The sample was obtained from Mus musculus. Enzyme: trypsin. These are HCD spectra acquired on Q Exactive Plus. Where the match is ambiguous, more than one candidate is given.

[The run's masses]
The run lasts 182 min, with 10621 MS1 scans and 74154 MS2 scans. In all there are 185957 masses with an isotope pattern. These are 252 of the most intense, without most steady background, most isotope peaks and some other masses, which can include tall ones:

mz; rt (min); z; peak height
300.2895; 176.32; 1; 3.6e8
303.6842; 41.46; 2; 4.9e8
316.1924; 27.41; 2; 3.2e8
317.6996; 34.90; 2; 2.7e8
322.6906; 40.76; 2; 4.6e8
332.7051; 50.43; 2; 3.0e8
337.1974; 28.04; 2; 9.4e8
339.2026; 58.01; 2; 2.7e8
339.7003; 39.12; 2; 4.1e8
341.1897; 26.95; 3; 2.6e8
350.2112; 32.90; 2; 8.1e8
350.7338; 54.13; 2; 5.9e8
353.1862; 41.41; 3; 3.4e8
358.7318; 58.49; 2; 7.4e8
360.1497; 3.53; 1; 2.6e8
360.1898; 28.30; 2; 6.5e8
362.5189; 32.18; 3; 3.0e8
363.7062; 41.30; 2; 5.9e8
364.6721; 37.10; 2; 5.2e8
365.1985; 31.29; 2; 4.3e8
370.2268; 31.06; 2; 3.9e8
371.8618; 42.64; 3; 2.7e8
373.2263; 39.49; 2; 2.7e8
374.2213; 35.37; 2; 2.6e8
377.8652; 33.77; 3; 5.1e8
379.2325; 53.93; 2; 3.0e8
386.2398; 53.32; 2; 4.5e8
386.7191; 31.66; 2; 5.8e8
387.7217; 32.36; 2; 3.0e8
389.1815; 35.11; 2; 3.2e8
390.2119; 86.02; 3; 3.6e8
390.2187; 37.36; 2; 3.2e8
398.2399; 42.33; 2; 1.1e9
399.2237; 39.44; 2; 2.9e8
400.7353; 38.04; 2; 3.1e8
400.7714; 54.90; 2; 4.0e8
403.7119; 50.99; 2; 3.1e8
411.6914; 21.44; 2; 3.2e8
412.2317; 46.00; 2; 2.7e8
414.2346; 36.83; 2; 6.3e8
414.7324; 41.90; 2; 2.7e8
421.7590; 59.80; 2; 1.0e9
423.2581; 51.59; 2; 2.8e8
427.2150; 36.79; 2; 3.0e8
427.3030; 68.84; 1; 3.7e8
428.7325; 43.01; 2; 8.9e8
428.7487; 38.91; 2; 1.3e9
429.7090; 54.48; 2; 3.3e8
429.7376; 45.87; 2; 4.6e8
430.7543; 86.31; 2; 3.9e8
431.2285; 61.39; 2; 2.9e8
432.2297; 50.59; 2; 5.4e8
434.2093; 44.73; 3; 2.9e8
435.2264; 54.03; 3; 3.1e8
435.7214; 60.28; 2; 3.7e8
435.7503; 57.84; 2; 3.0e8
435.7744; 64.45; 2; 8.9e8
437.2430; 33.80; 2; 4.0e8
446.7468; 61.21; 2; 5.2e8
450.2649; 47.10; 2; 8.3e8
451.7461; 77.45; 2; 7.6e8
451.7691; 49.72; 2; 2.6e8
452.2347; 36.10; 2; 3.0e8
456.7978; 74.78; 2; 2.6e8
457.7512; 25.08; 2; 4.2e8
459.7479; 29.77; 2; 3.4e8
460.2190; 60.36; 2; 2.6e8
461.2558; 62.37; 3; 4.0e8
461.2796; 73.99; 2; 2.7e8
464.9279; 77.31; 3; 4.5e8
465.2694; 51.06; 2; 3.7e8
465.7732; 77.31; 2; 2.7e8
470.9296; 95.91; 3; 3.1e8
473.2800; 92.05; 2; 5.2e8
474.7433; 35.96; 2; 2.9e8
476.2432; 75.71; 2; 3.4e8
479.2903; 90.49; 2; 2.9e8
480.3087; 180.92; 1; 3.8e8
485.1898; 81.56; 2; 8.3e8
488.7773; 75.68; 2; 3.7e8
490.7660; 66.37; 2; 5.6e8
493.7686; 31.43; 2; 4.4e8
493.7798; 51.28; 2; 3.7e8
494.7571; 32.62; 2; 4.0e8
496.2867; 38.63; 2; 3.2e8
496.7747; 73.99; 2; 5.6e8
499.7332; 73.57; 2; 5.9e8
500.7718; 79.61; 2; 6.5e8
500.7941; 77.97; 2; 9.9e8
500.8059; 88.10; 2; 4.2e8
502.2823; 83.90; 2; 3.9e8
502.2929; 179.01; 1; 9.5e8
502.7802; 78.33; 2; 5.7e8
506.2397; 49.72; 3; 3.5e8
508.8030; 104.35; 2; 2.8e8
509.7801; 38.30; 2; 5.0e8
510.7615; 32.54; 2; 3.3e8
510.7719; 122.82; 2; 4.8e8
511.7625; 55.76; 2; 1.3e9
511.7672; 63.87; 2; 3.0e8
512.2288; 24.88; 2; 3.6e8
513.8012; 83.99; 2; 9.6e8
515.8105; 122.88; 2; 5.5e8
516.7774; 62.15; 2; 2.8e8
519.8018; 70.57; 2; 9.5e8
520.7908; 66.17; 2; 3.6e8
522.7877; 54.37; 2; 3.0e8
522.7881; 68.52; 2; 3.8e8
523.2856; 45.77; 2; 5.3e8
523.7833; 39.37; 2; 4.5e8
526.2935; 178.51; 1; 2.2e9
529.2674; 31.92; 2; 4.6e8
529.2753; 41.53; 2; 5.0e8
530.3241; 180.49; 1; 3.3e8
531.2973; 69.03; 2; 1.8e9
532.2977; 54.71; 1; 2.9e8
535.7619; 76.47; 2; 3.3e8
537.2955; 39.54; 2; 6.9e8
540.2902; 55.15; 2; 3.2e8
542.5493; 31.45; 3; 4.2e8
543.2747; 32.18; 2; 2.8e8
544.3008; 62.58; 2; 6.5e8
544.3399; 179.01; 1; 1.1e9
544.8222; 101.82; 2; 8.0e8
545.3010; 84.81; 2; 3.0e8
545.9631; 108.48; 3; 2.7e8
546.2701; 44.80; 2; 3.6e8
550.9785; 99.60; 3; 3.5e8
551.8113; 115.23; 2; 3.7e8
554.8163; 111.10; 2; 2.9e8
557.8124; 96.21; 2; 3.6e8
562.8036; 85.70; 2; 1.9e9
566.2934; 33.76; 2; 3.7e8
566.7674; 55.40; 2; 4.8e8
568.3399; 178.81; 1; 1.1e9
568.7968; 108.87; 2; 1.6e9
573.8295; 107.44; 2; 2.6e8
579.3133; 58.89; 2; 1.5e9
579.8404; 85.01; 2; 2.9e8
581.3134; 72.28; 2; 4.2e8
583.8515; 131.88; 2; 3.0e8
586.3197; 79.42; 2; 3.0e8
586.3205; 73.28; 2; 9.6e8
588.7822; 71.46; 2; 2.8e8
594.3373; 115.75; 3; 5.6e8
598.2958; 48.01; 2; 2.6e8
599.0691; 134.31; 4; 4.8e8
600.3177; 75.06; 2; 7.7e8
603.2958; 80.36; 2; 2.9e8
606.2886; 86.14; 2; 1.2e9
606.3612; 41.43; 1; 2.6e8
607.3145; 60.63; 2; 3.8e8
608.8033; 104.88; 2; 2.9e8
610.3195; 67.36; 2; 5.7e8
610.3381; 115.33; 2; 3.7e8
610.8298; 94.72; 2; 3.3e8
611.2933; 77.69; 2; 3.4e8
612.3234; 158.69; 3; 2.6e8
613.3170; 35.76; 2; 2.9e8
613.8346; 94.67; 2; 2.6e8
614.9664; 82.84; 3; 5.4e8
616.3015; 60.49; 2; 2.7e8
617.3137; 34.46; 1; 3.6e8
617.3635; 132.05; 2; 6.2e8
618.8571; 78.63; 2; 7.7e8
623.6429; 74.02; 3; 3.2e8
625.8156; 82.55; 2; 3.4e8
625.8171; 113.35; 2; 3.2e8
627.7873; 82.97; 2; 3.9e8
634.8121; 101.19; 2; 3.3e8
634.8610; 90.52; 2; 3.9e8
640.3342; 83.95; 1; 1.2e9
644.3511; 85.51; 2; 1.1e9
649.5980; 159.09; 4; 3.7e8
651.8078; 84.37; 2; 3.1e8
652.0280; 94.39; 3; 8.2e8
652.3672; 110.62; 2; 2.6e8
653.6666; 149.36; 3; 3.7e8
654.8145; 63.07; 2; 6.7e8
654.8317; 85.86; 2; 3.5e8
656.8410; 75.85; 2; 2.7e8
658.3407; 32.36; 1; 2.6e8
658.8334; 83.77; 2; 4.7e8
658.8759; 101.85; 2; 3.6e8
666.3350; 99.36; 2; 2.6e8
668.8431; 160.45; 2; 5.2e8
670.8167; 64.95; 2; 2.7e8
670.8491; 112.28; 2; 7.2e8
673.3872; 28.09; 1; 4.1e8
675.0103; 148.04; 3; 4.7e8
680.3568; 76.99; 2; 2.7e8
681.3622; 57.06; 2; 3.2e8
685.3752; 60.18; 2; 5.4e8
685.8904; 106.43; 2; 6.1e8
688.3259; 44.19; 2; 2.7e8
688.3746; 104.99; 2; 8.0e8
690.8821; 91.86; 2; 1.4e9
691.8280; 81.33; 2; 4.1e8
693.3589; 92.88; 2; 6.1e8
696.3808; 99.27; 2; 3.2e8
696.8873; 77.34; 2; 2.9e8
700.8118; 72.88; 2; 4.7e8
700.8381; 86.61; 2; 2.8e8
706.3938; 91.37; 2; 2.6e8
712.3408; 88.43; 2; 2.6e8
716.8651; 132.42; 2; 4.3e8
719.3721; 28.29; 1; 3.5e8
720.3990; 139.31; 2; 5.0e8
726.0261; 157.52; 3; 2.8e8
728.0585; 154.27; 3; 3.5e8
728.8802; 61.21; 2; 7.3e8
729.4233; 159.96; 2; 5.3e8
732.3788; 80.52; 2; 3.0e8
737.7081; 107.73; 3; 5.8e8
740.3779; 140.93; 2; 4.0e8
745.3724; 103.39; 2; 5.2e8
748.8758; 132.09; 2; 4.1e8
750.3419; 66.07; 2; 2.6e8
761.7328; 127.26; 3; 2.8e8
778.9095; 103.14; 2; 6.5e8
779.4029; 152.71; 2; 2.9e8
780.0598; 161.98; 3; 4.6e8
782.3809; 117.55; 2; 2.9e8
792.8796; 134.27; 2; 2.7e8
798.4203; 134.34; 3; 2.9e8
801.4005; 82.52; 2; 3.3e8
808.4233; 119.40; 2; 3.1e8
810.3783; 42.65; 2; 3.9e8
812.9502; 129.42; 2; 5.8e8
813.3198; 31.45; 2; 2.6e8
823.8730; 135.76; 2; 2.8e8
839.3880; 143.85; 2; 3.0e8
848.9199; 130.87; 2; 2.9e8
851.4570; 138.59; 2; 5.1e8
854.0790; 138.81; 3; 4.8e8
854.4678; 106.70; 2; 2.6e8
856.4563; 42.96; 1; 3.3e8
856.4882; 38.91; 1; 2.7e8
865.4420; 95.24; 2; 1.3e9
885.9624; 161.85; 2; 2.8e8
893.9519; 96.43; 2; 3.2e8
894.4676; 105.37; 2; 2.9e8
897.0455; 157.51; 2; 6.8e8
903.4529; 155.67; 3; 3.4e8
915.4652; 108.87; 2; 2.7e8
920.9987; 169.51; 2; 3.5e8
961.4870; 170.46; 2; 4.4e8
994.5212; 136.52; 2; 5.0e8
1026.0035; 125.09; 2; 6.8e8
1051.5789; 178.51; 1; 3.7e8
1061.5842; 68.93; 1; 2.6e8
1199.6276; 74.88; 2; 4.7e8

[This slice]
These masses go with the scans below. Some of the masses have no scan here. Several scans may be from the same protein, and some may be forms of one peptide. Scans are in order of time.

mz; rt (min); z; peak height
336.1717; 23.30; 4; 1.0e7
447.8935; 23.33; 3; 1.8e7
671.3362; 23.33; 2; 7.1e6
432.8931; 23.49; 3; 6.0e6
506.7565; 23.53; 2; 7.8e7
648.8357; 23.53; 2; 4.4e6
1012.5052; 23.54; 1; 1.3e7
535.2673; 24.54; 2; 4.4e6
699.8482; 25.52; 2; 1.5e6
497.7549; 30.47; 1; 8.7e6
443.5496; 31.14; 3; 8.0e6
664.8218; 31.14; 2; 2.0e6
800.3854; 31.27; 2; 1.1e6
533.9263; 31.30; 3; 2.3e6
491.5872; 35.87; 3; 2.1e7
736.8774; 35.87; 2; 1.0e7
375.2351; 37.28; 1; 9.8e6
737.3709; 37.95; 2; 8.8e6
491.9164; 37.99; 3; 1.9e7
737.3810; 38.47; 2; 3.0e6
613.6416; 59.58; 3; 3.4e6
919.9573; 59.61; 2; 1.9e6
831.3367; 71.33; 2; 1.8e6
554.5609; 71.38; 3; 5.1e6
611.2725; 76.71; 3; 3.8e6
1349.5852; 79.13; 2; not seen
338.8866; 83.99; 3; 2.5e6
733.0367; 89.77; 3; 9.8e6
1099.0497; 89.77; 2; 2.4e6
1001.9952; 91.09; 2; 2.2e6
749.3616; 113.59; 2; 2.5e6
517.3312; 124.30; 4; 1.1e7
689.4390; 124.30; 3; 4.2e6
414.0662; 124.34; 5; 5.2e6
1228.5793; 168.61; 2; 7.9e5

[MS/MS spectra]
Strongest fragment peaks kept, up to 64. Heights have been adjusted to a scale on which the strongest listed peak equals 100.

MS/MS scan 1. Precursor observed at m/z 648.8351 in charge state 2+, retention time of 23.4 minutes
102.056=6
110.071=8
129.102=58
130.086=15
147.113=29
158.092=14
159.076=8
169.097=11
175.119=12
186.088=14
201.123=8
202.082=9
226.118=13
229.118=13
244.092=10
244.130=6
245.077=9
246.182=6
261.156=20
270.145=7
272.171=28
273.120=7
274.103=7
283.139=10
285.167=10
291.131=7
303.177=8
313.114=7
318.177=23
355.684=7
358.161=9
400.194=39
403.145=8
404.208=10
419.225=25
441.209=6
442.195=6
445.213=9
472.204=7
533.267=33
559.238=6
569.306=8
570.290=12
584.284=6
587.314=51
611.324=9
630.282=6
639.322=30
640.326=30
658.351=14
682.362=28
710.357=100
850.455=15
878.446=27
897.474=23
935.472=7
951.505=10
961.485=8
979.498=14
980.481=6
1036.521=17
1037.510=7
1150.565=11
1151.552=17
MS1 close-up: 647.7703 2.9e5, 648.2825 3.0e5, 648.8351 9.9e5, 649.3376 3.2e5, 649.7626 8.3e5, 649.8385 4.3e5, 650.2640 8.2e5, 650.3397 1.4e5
Candidates, best first: {"AGRDPAAAPATGNK": 0.99}
Ions assigned: 147.113 = y1; 261.156 = y2; 318.177 = y3; 419.225 = y4; 587.314 = y6; 658.351 = y7; 897.474 = y10; 285.167 = b3; 400.194 = b4; 639.322 = b7; 710.357 = b8; 355.684 = b8++; 404.208 = b9++; 878.446 = b10; 979.498 = b11; 1036.521 = b12; 1150.565 = b13; 129.102 = y1-H2O; 130.086 = y1-NH3; 244.130 = y2-NH3; 569.306 = y6-H2O; 570.290 = y6-NH3; 961.485 = b11-H2O; 611.324 = a7; 682.362 = a8; 850.455 = a10; 951.505 = a11; 640.326 = p-NH3++; 159.076 = int(TG); 169.097 = int(PA); 270.145 = int(PAT); 273.120 = int(TGN); 441.209 = int(PATGN)

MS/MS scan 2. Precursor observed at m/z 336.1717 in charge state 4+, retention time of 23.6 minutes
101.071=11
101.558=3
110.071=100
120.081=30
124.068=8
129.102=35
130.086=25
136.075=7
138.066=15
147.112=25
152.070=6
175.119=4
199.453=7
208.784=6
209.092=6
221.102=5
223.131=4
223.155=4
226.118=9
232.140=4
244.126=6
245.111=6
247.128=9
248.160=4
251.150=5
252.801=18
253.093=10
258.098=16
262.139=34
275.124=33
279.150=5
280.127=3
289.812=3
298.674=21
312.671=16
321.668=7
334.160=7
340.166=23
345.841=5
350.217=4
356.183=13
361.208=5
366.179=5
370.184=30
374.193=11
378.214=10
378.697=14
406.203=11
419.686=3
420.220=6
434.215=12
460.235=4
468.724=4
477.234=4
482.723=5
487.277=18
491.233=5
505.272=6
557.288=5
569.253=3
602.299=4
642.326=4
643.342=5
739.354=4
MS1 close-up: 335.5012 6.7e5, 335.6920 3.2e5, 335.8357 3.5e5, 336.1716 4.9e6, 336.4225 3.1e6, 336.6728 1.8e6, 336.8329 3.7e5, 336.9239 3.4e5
Candidates, best first: {"HHVLHDQNVDK": 0.99}
Ions assigned: 147.112 = y1; 262.139 = y2; 361.208 = y3; 275.124 = b2; 138.066 = b2++; 374.193 = b3; 487.277 = b4; 312.671 = b5++; 208.784 = b5+++; 370.184 = b6++; 247.128 = b6+++; 434.215 = b7++; 289.812 = b7+++; 491.233 = b8++; 129.102 = y1-H2O; 130.086 = y1-NH3; 244.126 = y2-H2O; 245.111 = y2-NH3; 419.686 = y7-NH3++; 356.183 = b3-H2O; 482.723 = b8-NH3++; 223.155 = int(LH-CO); 251.150 = int(LH); 253.093 = int(HD); 350.217 = int(HVL); 366.179 = int(LHD); 101.071 = immonium Q; 110.071 = immonium H

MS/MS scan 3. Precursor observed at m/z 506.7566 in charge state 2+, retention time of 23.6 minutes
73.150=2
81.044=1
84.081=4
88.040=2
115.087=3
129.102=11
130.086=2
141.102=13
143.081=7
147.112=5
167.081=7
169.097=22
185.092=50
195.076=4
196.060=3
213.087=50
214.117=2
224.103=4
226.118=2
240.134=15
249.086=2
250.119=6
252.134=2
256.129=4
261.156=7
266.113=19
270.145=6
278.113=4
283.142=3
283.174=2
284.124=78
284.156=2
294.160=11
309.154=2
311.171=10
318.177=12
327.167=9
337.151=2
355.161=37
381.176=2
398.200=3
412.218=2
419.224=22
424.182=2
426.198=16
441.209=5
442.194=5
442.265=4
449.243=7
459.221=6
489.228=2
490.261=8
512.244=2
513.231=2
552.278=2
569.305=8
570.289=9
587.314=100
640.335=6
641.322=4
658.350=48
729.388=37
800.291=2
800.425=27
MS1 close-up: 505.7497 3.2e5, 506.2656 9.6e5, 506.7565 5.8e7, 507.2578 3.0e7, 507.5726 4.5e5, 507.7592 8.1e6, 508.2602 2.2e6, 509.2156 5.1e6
Compared with scan 1, the neutral mass is about 284.16 Da lighter. Recurring here: scan 1's y1, y2, y3, y4, y6 and y7. Shifted by that mass: that scan's b7 to 355.161 (b4 here), b8 to 426.198 (b5 here).
Candidates, best first: {"DPAAAPATGNK": 0.99}
Ions assigned: 147.112 = y1; 261.156 = y2; 318.177 = y3; 419.224 = y4; 490.261 = y5; 587.314 = y6; 294.160 = y6++; 658.350 = y7; 729.388 = y8; 800.425 = y9; 449.243 = y10++; 213.087 = b2; 284.124 = b3; 355.161 = b4; 426.198 = b5; 129.102 = y1-H2O; 130.086 = y1-NH3; 569.305 = y6-H2O; 570.289 = y6-NH3; 640.335 = y7-H2O; 641.322 = y7-NH3; 195.076 = b2-H2O; 266.113 = b3-H2O; 337.151 = b4-H2O; 88.040 = a1; 185.092 = a2; 256.129 = a3; 327.167 = a4; 398.200 = a5; 115.087 = int(AA-CO); 141.102 = int(PA-CO); 143.081 = int(AA); 169.097 = int(PA); 214.117 = int(AAA); 240.134 = int(PAA); 252.134 = int(PAT-H2O); 270.145 = int(PAT); 311.171 = int(PAAA); 441.209 = int(PATGN); 84.081 = immonium K-NH3

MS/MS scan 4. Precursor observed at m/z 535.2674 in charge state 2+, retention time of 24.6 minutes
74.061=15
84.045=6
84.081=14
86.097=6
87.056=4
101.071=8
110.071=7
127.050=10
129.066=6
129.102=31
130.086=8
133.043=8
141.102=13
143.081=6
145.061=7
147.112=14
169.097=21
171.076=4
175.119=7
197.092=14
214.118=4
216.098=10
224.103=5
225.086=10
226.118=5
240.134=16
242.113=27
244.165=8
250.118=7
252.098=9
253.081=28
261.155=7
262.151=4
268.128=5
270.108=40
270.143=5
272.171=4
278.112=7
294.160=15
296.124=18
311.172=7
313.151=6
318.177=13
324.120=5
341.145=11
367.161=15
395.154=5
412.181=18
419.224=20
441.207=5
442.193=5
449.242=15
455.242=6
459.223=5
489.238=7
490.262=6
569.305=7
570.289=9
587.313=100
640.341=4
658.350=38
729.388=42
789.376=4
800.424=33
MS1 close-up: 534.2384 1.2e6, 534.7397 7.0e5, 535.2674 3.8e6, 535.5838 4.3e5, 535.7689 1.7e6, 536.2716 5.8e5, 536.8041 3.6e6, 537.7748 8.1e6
Against scan 3, this peptide measures about 57.02 Da heavier. Recurring here: that scan's y4, y5, y6, y6++, y7, y8, y9 and y10++. Shifted by that mass: that scan's b2 to 270.108, b3 to 341.145, b4 to 412.181.
Candidates, best first: {"[+57.0215]-DPAAAPATGNK": 0.70, "D[+57.0215]PAAAPATGNK": 0.15}
These differ only in where the modification sits.
Ions assigned (top candidate): 147.112 = y1; 261.155 = y2; 318.177 = y3; 419.224 = y4; 490.262 = y5; 587.313 = y6; 294.160 = y6++; 658.350 = y7; 729.388 = y8; 800.424 = y9; 449.242 = y10++; 270.108 = b2; 341.145 = b3; 412.181 = b4; 129.102 = y1-H2O; 130.086 = y1-NH3; 569.305 = y6-H2O; 570.289 = y6-NH3; 640.341 = y7-H2O; 252.098 = b2-H2O; 145.061 = a1; 242.113 = a2; 313.151 = a3; 141.102 = int(PA-CO); 143.081 = int(AA); 169.097 = int(PA); 214.118 = int(AAA); 240.134 = int(PAA); 270.143 = int(PAT); 311.172 = int(PAAA); 441.207 = int(PATGN); 74.061 = immonium T; 84.081 = immonium K-NH3; 87.056 = immonium N

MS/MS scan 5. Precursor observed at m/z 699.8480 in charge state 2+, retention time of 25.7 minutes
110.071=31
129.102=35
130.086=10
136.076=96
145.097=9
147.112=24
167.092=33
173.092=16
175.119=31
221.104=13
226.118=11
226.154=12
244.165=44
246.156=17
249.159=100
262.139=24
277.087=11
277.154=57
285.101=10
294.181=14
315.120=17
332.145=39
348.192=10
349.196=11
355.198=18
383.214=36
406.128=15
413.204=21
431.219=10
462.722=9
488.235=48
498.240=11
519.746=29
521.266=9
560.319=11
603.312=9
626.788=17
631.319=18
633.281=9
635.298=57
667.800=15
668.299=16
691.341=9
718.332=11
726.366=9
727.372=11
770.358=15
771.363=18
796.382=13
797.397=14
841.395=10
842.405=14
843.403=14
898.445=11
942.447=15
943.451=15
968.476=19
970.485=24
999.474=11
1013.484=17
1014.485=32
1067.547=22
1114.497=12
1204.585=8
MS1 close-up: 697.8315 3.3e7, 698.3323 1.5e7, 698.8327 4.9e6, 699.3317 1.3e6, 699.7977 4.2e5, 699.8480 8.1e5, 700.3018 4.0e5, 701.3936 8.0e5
Against scan 2, this peptide measures about 57.02 Da heavier. The peaks in common include that scan's y1 and y2. Shifted by that mass, divided by the ion's charge: scan 2's b2 to 332.145, b3 to 431.219, b7++ to 462.722, b8++ to 519.746.
Candidates, best first: {"HH[+57.0215]VLHDQNVDK": 0.50, "H[+57.0215]HVLHDQNVDK": 0.20}
These differ only in where the modification sits.
Ions assigned (top candidate): 147.112 = y1; 262.139 = y2; 603.312 = y5; 718.332 = y6; 968.476 = y8; 1067.547 = y9; 631.319 = y10++; 332.145 = b2; 431.219 = b3; 796.382 = b6; 462.722 = b7++; 519.746 = b8++; 626.788 = b10++; 129.102 = y1-H2O; 130.086 = y1-NH3; 413.204 = b3-H2O; 691.341 = p-NH3++; 110.071 = immonium H

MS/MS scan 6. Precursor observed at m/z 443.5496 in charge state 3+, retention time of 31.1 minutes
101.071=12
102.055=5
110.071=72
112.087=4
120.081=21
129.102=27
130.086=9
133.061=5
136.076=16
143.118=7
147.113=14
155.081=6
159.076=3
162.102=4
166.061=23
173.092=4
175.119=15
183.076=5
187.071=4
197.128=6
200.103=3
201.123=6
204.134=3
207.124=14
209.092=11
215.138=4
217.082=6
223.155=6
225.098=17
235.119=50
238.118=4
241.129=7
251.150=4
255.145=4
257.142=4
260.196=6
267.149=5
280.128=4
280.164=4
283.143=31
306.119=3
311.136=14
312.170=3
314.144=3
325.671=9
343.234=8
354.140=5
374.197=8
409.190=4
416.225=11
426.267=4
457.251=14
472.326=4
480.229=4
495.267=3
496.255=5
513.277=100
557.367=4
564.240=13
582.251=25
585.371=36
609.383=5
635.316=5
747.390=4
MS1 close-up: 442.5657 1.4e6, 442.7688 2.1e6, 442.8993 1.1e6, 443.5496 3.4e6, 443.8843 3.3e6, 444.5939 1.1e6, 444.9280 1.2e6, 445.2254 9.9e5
Candidates, best first: {"HSELDPHPSGPR": 0.99}
Ions assigned: 175.119 = y1; 416.225 = y4; 513.277 = y5; 257.142 = y5++; 325.671 = y6++; 747.390 = y7; 374.197 = y7++; 225.098 = b2; 354.140 = b3; 582.251 = b5; 255.145 = y2-NH3; 312.170 = y3-NH3; 200.103 = y4-NH3++; 495.267 = y5-H2O; 496.255 = y5-NH3; 564.240 = b5-H2O; 155.081 = int(GP); 207.124 = int(PH-CO); 217.082 = int(SE); 235.119 = int(PH); 102.055 = immonium E; 110.071 = immonium H; 112.087 = immonium R-NH3

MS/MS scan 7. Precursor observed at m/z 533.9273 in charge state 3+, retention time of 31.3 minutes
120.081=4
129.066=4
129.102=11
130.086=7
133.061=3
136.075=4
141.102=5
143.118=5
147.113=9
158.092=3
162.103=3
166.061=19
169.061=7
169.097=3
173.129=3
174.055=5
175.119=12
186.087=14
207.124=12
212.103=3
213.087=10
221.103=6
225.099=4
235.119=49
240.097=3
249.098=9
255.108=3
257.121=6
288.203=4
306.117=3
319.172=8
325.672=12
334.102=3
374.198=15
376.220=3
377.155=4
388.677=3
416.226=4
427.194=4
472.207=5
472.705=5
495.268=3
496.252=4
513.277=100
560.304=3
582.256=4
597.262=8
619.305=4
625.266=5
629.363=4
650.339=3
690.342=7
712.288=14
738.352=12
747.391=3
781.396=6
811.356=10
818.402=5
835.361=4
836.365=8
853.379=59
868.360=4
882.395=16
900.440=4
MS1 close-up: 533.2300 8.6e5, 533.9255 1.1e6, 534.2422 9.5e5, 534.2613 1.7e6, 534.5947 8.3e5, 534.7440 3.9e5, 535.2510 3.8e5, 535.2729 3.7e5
Against scan 6, the neutral mass is about 271.13 Da heavier. Shared peaks include that scan's y1, y4, y5, y6++, y7 and y7++. Moved by the same mass: scan 6's b3 to 625.266 (b5 here), b5 to 853.379 (b7 here).
Candidates, best first: {"DRHSELDPHPSGPR": 0.99}
Ions assigned: 175.119 = y1; 416.226 = y4; 513.277 = y5; 650.339 = y6; 325.672 = y6++; 747.391 = y7; 374.198 = y7++; 625.266 = b5; 738.352 = b6; 853.379 = b7; 427.194 = b7++; 158.092 = y1-NH3; 495.268 = y5-H2O; 496.252 = y5-NH3; 255.108 = b2-NH3; 835.361 = b7-H2O; 207.124 = int(PH-CO); 213.087 = int(DP); 225.099 = int(HS); 235.119 = int(PH)

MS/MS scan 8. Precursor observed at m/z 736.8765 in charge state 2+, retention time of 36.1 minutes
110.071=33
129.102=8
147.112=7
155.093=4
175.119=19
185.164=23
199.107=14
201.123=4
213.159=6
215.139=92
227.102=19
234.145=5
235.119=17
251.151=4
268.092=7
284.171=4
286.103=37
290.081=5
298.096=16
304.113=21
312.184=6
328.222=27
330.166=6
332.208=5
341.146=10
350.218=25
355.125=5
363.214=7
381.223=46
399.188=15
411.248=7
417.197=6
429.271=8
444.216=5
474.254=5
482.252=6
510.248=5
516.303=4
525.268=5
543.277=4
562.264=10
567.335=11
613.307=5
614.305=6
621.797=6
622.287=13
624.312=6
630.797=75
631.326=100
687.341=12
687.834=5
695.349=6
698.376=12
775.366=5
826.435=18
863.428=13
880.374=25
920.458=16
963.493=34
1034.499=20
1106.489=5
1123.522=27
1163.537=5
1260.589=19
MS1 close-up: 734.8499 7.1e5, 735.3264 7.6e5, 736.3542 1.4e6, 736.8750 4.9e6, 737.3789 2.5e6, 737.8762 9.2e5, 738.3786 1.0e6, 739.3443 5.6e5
Candidates, best first: {"VIPENGPAAQDPHK": 0.99}
Ions assigned: 147.112 = y1; 284.171 = y2; 381.223 = y3; 624.312 = y5; 695.349 = y6; 863.428 = y8; 920.458 = y9; 1034.499 = y10; 1163.537 = y11; 1260.589 = y12; 630.797 = y12++; 687.341 = y13++; 213.159 = b2; 129.102 = y1-H2O; 363.214 = y3-H2O; 621.797 = y12-H2O++; 622.287 = y12-NH3++; 185.164 = a2; 341.146 = int(PEN); 110.071 = immonium H

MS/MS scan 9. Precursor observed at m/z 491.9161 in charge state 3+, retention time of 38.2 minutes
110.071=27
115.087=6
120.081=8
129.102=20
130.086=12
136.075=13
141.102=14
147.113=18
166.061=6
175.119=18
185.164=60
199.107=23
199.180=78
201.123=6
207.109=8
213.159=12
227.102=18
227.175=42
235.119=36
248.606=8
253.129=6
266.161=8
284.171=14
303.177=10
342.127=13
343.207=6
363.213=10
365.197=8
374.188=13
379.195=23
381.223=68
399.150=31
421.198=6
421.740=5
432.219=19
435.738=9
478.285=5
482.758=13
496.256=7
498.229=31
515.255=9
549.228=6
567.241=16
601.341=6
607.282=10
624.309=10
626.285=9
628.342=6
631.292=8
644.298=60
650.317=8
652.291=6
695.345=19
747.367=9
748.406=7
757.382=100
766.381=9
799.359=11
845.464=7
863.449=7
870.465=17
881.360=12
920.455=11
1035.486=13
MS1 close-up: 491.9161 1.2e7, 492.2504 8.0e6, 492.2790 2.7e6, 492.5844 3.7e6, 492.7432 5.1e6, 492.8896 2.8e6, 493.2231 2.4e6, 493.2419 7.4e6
Compared with scan 8, this peptide measures about 0.99 Da heavier. The peaks in common include that scan's b2, y1, y2, y3, y5, y6 and y9. Moved by the same mass, divided by the ion's charge: that scan's y10 to 1035.486, y12++ to 631.292.
Candidates, best first: {"VIPEN[+0.9840]GPAAQDPHK": 0.98}
Ions assigned: 147.113 = y1; 284.171 = y2; 381.223 = y3; 624.309 = y5; 695.345 = y6; 766.381 = y7; 432.219 = y8++; 920.455 = y9; 1035.486 = y10; 631.292 = y12++; 421.198 = y12+++; 213.159 = b2; 129.102 = y1-H2O; 130.086 = y1-NH3; 266.161 = y2-H2O; 363.213 = y3-H2O; 607.282 = y5-NH3; 185.164 = a2; 342.127 = int(PEN[+0.9840]); 399.150 = int(PEN[+0.9840]G); 567.241 = int(PEN[+0.9840]GPA); 110.071 = immonium H

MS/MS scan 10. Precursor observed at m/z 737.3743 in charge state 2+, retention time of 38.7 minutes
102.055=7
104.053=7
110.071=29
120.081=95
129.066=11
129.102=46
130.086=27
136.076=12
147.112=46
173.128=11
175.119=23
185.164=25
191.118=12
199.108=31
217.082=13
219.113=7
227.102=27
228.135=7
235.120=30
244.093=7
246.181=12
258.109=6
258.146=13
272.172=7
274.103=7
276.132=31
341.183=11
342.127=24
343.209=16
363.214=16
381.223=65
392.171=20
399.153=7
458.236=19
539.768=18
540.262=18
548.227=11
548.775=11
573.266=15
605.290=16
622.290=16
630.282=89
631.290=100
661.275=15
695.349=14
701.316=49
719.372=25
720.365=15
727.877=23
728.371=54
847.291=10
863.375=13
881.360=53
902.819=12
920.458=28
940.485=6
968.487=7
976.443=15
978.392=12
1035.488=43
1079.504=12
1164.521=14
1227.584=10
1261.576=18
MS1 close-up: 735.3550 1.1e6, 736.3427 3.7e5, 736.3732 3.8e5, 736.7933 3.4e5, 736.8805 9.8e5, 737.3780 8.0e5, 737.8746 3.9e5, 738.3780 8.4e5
The same neutral mass as scan 9, at another charge. Recurring here: that scan's y1, y3, y6, y9, y10 and y12++.
Candidates, best first: {"VIPEN[+0.9840]GPAAQDPHK": 0.99}
Ions assigned: 147.112 = y1; 381.223 = y3; 695.349 = y6; 920.458 = y9; 1035.488 = y10; 1164.521 = y11; 1261.576 = y12; 631.290 = y12++; 129.102 = y1-H2O; 130.086 = y1-NH3; 363.214 = y3-H2O; 622.290 = y12-H2O++; 185.164 = a2; 728.371 = p-H2O++; 342.127 = int(PEN[+0.9840]); 399.153 = int(PEN[+0.9840]G); 102.055 = immonium E; 110.071 = immonium H

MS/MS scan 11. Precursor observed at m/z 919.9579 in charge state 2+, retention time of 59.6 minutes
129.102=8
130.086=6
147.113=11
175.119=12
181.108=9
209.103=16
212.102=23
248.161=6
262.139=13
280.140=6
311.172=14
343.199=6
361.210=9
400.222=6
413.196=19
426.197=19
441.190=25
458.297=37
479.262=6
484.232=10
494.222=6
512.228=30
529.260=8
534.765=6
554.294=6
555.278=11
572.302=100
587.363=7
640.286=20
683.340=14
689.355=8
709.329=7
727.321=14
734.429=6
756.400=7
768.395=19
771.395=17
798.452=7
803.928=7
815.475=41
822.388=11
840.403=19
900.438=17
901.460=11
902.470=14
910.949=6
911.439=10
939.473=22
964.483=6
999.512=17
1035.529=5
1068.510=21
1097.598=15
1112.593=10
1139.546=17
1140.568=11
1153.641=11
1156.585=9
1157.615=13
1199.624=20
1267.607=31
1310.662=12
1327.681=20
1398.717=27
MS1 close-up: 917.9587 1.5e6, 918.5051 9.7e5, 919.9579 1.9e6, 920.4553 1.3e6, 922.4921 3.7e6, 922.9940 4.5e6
Candidates, best first: {"TMAHAQSLVEAQPNVDK": 0.99}
Ions assigned: 147.113 = y1; 262.139 = y2; 361.210 = y3; 572.302 = y5; 771.395 = y7; 900.438 = y8; 999.512 = y9; 1112.593 = y10; 1199.624 = y11; 1327.681 = y12; 1398.717 = y13; 768.395 = y14++; 441.190 = b4; 512.228 = b5; 640.286 = b6; 727.321 = b7; 840.403 = b8; 939.473 = b9; 1068.510 = b10; 534.765 = b10++; 1139.546 = b11; 1267.607 = b12; 129.102 = y1-H2O; 130.086 = y1-NH3; 343.199 = y3-H2O; 554.294 = y5-H2O; 555.278 = y5-NH3; 683.340 = y6-NH3; 1310.662 = y12-NH3; 494.222 = b5-H2O; 822.388 = b8-H2O; 413.196 = a4; 484.232 = a5; 910.949 = p-H2O++; 911.439 = p-NH3++; 181.108 = int(AH-CO); 209.103 = int(AH); 212.102 = int(PN); 280.140 = int(AHA); 311.172 = int(PNV); 400.222 = int(AQSL); 426.197 = int(EAQP)

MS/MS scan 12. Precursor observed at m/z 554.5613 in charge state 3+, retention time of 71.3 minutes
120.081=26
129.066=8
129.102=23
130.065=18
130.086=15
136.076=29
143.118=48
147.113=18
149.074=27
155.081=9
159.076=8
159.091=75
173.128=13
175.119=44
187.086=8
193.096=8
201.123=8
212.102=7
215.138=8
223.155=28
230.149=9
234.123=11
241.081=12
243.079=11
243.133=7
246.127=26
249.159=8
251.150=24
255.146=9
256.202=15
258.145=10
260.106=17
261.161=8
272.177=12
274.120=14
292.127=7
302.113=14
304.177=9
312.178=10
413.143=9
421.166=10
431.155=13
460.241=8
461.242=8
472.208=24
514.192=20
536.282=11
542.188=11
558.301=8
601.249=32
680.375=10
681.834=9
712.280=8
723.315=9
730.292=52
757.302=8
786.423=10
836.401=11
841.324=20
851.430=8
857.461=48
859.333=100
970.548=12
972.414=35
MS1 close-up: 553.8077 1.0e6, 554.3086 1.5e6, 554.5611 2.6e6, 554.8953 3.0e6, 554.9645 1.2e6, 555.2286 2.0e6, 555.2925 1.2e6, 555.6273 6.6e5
Candidates, best first: {"MQEDWIEEEC[+57.0215]HR": 0.99}
Ions assigned: 175.119 = y1; 312.178 = y2; 472.208 = y3; 601.249 = y4; 730.292 = y5; 859.333 = y6; 972.414 = y7; 260.106 = b2; 712.280 = y5-H2O; 841.324 = y6-H2O; 421.166 = y6-H2O++; 757.302 = y11-NH3++; 243.079 = b2-NH3; 413.143 = int(EDW-H2O); 431.155 = int(EDW); 159.091 = immonium W

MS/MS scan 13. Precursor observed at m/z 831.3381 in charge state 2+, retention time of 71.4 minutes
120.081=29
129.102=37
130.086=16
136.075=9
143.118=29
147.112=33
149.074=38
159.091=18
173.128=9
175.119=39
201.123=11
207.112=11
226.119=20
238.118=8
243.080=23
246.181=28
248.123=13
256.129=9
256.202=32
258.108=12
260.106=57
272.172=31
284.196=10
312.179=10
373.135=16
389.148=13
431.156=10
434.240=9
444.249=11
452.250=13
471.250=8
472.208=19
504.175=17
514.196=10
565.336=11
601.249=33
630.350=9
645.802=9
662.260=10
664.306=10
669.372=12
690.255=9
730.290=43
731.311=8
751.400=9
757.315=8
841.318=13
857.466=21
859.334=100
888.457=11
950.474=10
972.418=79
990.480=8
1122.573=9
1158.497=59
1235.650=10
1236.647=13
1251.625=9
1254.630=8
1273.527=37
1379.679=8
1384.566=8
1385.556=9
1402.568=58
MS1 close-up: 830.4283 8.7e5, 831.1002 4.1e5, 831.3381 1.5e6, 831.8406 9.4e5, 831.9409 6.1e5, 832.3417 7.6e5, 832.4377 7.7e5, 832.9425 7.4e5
Same neutral mass as scan 12, at another charge and at about the same time. The peaks in common include that scan's b2, y1, y2, y3, y4, y5, y6 and y7.
Candidates, best first: {"MQEDWIEEEC[+57.0215]HR": 0.99}
Ions assigned: 175.119 = y1; 312.179 = y2; 472.208 = y3; 601.249 = y4; 730.290 = y5; 859.334 = y6; 972.418 = y7; 1158.497 = y8; 1273.527 = y9; 1402.568 = y10; 260.106 = b2; 389.148 = b3; 504.175 = b4; 690.255 = b5; 841.318 = y6-H2O; 1384.566 = y10-H2O; 243.080 = b2-NH3; 662.260 = a5; 258.108 = int(QE); 373.135 = int(QED); 431.156 = int(EDW); 159.091 = immonium W

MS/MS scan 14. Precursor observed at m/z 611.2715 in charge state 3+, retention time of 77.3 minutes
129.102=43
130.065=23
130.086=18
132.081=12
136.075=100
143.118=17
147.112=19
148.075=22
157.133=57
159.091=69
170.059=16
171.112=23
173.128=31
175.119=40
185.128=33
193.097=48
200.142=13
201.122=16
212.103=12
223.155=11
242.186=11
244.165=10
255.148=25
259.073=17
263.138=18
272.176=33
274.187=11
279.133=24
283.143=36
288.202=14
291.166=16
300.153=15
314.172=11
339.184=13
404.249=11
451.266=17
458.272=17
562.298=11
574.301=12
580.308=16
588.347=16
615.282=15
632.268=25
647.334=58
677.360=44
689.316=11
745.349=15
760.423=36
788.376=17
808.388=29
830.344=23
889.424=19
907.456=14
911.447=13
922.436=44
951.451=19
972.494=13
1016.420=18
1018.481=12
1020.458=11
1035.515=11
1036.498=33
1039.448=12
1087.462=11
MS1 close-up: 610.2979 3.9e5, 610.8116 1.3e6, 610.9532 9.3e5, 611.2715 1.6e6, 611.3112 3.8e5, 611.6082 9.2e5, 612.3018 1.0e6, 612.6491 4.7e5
Candidates, best first: {"[+57.0215]-YPNAELAWC[+57.0215]QEEHK": 0.40}
Ions assigned: 147.112 = y1; 830.344 = y6; 1016.420 = y7; 1087.462 = y8; 632.268 = b5; 745.349 = b6; 129.102 = y1-H2O; 130.086 = y1-NH3; 193.097 = a1; 314.172 = int(AEL); 136.075 = immonium Y; 159.091 = immonium W

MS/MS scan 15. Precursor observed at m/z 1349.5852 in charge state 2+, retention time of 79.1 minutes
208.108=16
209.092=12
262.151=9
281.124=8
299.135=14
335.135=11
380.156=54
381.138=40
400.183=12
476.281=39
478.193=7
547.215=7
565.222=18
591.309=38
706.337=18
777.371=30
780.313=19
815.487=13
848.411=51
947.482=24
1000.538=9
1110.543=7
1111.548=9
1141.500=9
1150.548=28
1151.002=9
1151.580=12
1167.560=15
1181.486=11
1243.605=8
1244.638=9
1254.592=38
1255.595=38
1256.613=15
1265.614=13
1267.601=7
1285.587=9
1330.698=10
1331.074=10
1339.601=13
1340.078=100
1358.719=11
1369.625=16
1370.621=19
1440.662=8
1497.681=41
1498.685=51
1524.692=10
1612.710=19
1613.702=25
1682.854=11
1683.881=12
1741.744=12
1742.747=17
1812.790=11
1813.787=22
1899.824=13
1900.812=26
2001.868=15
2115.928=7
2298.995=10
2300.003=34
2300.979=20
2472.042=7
Candidates, best first: {"QPGDPSNTSAEDGADSGYVAADDTLSR with an M+2 precursor": 0.98}
Ions assigned: 262.151 = y2; 476.281 = y4; 591.309 = y5; 706.337 = y6; 777.371 = y7; 848.411 = y8; 947.482 = y9; 1110.543 = y10; 1167.560 = y11; 1254.592 = y12; 1369.625 = y13; 1440.662 = y14; 1497.681 = y15; 1612.710 = y16; 1741.744 = y17; 1812.790 = y18; 1899.824 = y19; 2298.995 = y23; 208.108 = b2-H2O; 209.092 = b2-NH3; 380.156 = b4-H2O; 381.138 = b4-NH3; 478.193 = b5-NH3; 565.222 = b6-NH3; 780.313 = b8-NH3; 1340.078 = p-NH3++; 281.124 = int(PSN-H2O); 299.135 = int(PSN); 400.183 = int(PSNT); 1111.548 = y10 isotope; 1255.595 = y12 isotope; 1370.621 = y13 isotope; 1498.685 = y15 isotope; 1613.702 = y16 isotope; 1742.747 = y17 isotope; 1813.787 = y18 isotope; 1900.812 = y19 isotope; 2300.003 = y23 isotope

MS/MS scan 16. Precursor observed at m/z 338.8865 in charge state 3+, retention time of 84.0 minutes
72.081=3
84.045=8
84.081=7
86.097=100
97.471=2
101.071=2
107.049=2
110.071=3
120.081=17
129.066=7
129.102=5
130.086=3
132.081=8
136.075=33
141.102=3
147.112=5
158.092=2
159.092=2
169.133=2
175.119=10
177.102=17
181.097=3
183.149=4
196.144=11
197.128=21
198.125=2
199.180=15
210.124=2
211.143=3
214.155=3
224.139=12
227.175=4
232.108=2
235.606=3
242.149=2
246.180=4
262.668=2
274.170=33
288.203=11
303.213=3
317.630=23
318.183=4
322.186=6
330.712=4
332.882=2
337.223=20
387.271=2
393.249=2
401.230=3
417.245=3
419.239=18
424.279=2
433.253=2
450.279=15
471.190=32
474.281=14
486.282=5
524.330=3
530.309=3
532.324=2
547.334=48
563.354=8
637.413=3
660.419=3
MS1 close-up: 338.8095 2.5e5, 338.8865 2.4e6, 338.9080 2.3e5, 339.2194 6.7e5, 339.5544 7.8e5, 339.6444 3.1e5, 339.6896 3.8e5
Candidates, best first: {"QILLPFRK": 0.99}
Ions assigned: 147.112 = y1; 303.213 = y2; 450.279 = y3; 547.334 = y4; 274.170 = y4++; 660.419 = y5; 330.712 = y5++; 242.149 = b2; 129.102 = y1-H2O; 130.086 = y1-NH3; 433.253 = y3-NH3; 530.309 = y4-NH3; 224.139 = b2-H2O; 337.223 = b3-H2O; 101.071 = a1; 214.155 = a2; 332.882 = p-H2O+++; 183.149 = int(LP-CO); 199.180 = int(IL-CO); 211.143 = int(LP); 227.175 = int(IL); 401.230 = int(PFR); 84.045 = immonium Q-NH3; 84.081 = immonium K-NH3; 86.097 = immonium L/I; 120.081 = immonium F

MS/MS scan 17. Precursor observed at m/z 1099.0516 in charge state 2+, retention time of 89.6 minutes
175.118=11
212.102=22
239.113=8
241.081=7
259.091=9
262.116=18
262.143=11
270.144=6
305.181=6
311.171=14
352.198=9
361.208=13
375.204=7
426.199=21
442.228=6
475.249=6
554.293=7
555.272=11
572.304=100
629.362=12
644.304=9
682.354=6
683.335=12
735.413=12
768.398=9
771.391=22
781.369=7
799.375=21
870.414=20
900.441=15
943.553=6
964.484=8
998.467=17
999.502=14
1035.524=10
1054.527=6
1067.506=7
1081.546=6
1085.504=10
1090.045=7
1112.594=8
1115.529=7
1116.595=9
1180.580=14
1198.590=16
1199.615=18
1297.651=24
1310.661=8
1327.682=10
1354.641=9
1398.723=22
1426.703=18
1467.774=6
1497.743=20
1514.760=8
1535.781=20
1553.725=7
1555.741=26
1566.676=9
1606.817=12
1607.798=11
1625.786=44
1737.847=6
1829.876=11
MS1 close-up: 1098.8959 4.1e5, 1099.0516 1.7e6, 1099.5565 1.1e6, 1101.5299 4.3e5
Against scan 11, this peptide measures about 358.19 Da heavier. The peaks in common include that scan's y7, y8, y9, y10, y11, y12, y13 and y14++. Moved by the same mass: that scan's b4 to 799.375 (b8 here), b5 to 870.414 (b9 here), b6 to 998.467 (b10 here), b7 to 1085.504 (b11 here), b8 to 1198.590 (b12 here).
Candidates, best first: {"SSLATMAHAQSLVEAQPNVDK": 0.99}
Ions assigned: 262.143 = y2; 361.208 = y3; 475.249 = y4; 572.304 = y5; 771.391 = y7; 900.441 = y8; 999.502 = y9; 1112.594 = y10; 1199.615 = y11; 1327.682 = y12; 1398.723 = y13; 1535.781 = y14; 768.398 = y14++; 1606.817 = y15; 1737.847 = y16; 799.375 = b8; 870.414 = b9; 998.467 = b10; 1085.504 = b11; 1198.590 = b12; 1297.651 = b13; 1426.703 = b14; 1497.743 = b15; 1625.786 = b16; 554.293 = y5-H2O; 555.272 = y5-NH3; 682.354 = y6-H2O; 683.335 = y6-NH3; 1310.661 = y12-NH3; 270.144 = b3-H2O; 442.228 = b5-H2O; 644.304 = b7-H2O; 781.369 = b8-H2O; 1067.506 = b11-H2O; 1180.580 = b12-H2O; 1607.798 = b16-H2O; 1090.045 = p-H2O++; 212.102 = int(PN); 311.171 = int(PNV); 426.199 = int(EAQP)

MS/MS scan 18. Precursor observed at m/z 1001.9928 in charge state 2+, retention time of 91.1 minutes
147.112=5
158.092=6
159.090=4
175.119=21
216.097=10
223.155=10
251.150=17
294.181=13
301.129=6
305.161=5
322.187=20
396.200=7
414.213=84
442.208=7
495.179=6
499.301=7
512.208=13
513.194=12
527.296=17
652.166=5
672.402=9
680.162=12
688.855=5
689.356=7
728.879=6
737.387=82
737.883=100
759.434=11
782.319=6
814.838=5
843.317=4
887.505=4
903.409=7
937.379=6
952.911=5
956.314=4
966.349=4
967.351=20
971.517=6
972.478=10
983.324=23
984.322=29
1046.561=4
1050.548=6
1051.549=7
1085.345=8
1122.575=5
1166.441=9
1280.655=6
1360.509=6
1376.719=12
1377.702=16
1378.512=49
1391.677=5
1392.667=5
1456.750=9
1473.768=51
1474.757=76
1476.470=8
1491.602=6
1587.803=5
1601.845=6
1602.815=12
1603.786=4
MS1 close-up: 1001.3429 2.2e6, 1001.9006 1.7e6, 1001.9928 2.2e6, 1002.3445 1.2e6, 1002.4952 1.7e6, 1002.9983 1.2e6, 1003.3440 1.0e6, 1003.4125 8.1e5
Candidates, best first: {"NTNAGAPPGTAYQ[+0.9840]SPLSLSR": 0.35, "NTN[+0.9840]AGAPPGTAYQSPLSLSR": 0.05}
These differ only in where the modification sits.
Ions assigned (top candidate): 175.119 = y1; 672.402 = y6; 759.434 = y7; 1051.549 = y9; 1122.575 = y10; 1280.655 = y12; 1377.702 = y13; 689.356 = y13++; 1474.757 = y14; 737.883 = y14++; 1602.815 = y16; 216.097 = b2; 158.092 = y1-NH3; 1456.750 = y14-H2O; 728.879 = y14-H2O++; 512.208 = b6-NH3

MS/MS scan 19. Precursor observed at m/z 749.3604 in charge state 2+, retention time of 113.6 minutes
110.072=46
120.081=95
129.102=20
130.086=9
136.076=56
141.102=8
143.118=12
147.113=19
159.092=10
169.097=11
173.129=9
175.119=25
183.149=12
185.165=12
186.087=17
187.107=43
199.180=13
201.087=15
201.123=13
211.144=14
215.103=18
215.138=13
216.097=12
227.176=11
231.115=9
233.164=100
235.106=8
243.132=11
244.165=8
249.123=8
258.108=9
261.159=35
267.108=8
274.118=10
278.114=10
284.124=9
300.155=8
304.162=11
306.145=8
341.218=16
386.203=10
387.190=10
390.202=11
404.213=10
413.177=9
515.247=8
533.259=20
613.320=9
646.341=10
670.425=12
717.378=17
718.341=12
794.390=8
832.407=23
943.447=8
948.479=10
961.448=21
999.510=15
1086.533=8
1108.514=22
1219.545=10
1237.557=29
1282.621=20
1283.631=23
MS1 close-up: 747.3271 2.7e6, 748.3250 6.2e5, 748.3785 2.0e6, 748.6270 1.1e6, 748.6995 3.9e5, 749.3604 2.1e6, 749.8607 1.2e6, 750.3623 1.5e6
Candidates, best first: {"FIEFEDALEQEK": 0.99}
Ions assigned: 147.113 = y1; 404.213 = y3; 533.259 = y4; 646.341 = y5; 717.378 = y6; 832.407 = y7; 961.448 = y8; 1108.514 = y9; 1237.557 = y10; 261.159 = b2; 390.202 = b3; 129.102 = y1-H2O; 130.086 = y1-NH3; 386.203 = y3-H2O; 387.190 = y3-NH3; 515.247 = y4-H2O; 1219.545 = y10-H2O; 233.164 = a2; 215.138 = int(IE-CO); 243.132 = int(IE); 258.108 = int(EQ); 300.155 = int(DAL); 120.081 = immonium F

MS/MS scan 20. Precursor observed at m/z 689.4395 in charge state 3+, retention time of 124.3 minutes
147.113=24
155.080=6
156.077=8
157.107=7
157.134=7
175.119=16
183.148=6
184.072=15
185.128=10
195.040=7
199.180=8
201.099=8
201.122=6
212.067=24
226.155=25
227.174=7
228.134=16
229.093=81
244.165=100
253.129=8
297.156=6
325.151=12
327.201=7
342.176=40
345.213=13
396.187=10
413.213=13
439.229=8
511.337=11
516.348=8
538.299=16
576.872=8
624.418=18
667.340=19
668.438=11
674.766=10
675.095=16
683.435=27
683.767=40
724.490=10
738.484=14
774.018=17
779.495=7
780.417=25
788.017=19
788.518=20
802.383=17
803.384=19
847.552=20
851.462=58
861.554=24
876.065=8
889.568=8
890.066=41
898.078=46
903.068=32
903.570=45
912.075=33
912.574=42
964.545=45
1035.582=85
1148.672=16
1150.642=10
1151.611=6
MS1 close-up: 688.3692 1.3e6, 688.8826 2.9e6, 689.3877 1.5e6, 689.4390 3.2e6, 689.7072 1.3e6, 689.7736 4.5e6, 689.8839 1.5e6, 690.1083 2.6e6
Candidates, best first: {"RQILLPFRKPLIVFTPK": 0.99}
Ions assigned: 147.113 = y1; 244.165 = y2; 345.213 = y3; 511.337 = b4; 624.418 = b5; 576.872 = b9++; 738.484 = b12++; 788.017 = b13++; 861.554 = b14++; 912.075 = b15++; 226.155 = y2-H2O; 327.201 = y3-H2O; 903.068 = b15-H2O++; 683.435 = p-H2O+++; 683.767 = p-NH3+++; 788.518 = b13++ isotope; 903.570 = b15-H2O++ isotope; 912.574 = b15++ isotope
Further peaks fit a co-eluting peptide: NNIALALEVTYR/2 at m/z 688.88, with 175.119 = y1; 229.093 = b2; 342.176 = b3; 413.213 = b4; 439.229 = y3; 538.299 = y4; 667.340 = y5; 851.462 = y7; 964.545 = y8; 1035.582 = y9; 1148.672 = y10

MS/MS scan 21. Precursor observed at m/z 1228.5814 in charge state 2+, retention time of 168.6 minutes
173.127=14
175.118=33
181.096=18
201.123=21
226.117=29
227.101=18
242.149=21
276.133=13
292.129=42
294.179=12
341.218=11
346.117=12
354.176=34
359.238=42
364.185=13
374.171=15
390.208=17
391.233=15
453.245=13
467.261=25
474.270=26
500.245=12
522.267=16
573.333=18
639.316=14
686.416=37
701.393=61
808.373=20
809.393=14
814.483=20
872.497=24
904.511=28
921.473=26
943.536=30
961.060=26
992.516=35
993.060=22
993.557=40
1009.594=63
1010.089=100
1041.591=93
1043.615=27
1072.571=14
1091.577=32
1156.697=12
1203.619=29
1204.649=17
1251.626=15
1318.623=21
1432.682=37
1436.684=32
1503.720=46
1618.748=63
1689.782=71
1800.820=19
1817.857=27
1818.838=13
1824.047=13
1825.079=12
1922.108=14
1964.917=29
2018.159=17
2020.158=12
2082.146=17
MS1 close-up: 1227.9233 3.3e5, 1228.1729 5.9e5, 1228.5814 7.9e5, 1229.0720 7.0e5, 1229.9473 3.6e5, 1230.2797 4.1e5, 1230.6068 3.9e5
Candidates, best first: {"SLYQFQADANDMEAWLVDALR": 0.99}
Ions assigned: 175.118 = y1; 359.238 = y3; 474.270 = y4; 573.333 = y5; 686.416 = y6; 872.497 = y7; 943.536 = y8; 1072.571 = y9; 1203.619 = y10; 1432.682 = y12; 1503.720 = y13; 1618.748 = y14; 1689.782 = y15; 1817.857 = y16; 1964.917 = y17; 201.123 = b2; 364.185 = b3; 639.316 = b5; 1800.820 = y16-NH3; 173.127 = a2; 500.245 = int(EAWL)

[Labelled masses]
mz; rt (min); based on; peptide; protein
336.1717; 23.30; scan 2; HHVLHDQNVDK; Ogdh
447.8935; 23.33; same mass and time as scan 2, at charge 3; HHVLHDQNVDK; Ogdh
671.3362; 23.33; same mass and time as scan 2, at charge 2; HHVLHDQNVDK; Ogdh
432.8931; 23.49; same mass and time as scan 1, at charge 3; AGRDPAAAPATGNK; Ogdh
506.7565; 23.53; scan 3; DPAAAPATGNK; Ogdh
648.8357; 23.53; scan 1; AGRDPAAAPATGNK; Ogdh
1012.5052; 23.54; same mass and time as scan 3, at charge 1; DPAAAPATGNK; Ogdh
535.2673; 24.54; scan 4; [+57.0215]-DPAAAPATGNK (site uncertain); Ogdh
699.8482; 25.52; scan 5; HH[+57.0215]VLHDQNVDK (uncertain); Ogdh, if the peptide is right
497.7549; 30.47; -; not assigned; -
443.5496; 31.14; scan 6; HSELDPHPSGPR; Snph
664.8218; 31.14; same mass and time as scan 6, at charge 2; HSELDPHPSGPR; Snph
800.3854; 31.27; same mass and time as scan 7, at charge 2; DRHSELDPHPSGPR; Snph
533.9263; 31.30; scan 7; DRHSELDPHPSGPR; Snph
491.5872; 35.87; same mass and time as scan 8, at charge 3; VIPENGPAAQDPHK; Ogdh
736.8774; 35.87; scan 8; VIPENGPAAQDPHK; Ogdh
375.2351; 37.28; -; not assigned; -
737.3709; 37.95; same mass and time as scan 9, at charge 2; VIPEN[+0.9840]GPAAQDPHK; Ogdh
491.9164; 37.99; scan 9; VIPEN[+0.9840]GPAAQDPHK; Ogdh
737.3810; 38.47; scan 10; VIPEN[+0.9840]GPAAQDPHK; Ogdh
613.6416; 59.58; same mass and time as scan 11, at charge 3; TMAHAQSLVEAQPNVDK; Ogdh
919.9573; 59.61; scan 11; TMAHAQSLVEAQPNVDK; Ogdh
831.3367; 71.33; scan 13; MQEDWIEEEC[+57.0215]HR; Snph
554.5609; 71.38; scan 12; MQEDWIEEEC[+57.0215]HR; Snph
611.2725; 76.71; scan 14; [+57.0215]-YPNAELAWC[+57.0215]QEEHK (only a guess); Ogdh, if the peptide is right
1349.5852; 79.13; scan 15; QPGDPSNTSAEDGADSGYVAADDTLSR with an M+2 precursor; Snph
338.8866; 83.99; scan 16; QILLPFRK; Ogdh
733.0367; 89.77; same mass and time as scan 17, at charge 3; SSLATMAHAQSLVEAQPNVDK; Ogdh
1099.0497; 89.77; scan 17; SSLATMAHAQSLVEAQPNVDK; Ogdh
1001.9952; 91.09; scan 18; NTNAGAPPGTAYQ[+0.9840]SPLSLSR (only a guess); Ogdh, if the peptide is right
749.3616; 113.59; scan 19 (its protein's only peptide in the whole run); FIEFEDALEQEK; Mapk8ip3 (rests on one peptide)
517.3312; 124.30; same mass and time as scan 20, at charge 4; RQILLPFRKPLIVFTPK; Ogdh
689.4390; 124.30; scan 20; RQILLPFRKPLIVFTPK; Ogdh
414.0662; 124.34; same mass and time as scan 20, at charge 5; RQILLPFRKPLIVFTPK; Ogdh
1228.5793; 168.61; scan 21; SLYQFQADANDMEAWLVDALR; Sptbn2

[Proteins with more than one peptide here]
- Scans 1, 2, 3, 4, 8, 9, 10, 11, 16, 17 and 20: 8 peptides of 2-oxoglutarate dehydrogenase complex component E1 (Ogdh, Q60597). These scans cover residues 102-122, 687-697, 844-860, 884-897 and 986-999 of its 1023 residues. Scans 5, 14 and 18 may belong here too.
- Scans 6, 7, 12, 13 and 15: 4 peptides of Syntaphilin (Snph, Q80U23). These scans cover residues 117-128, 228-254 and 344-357 of its 495 residues.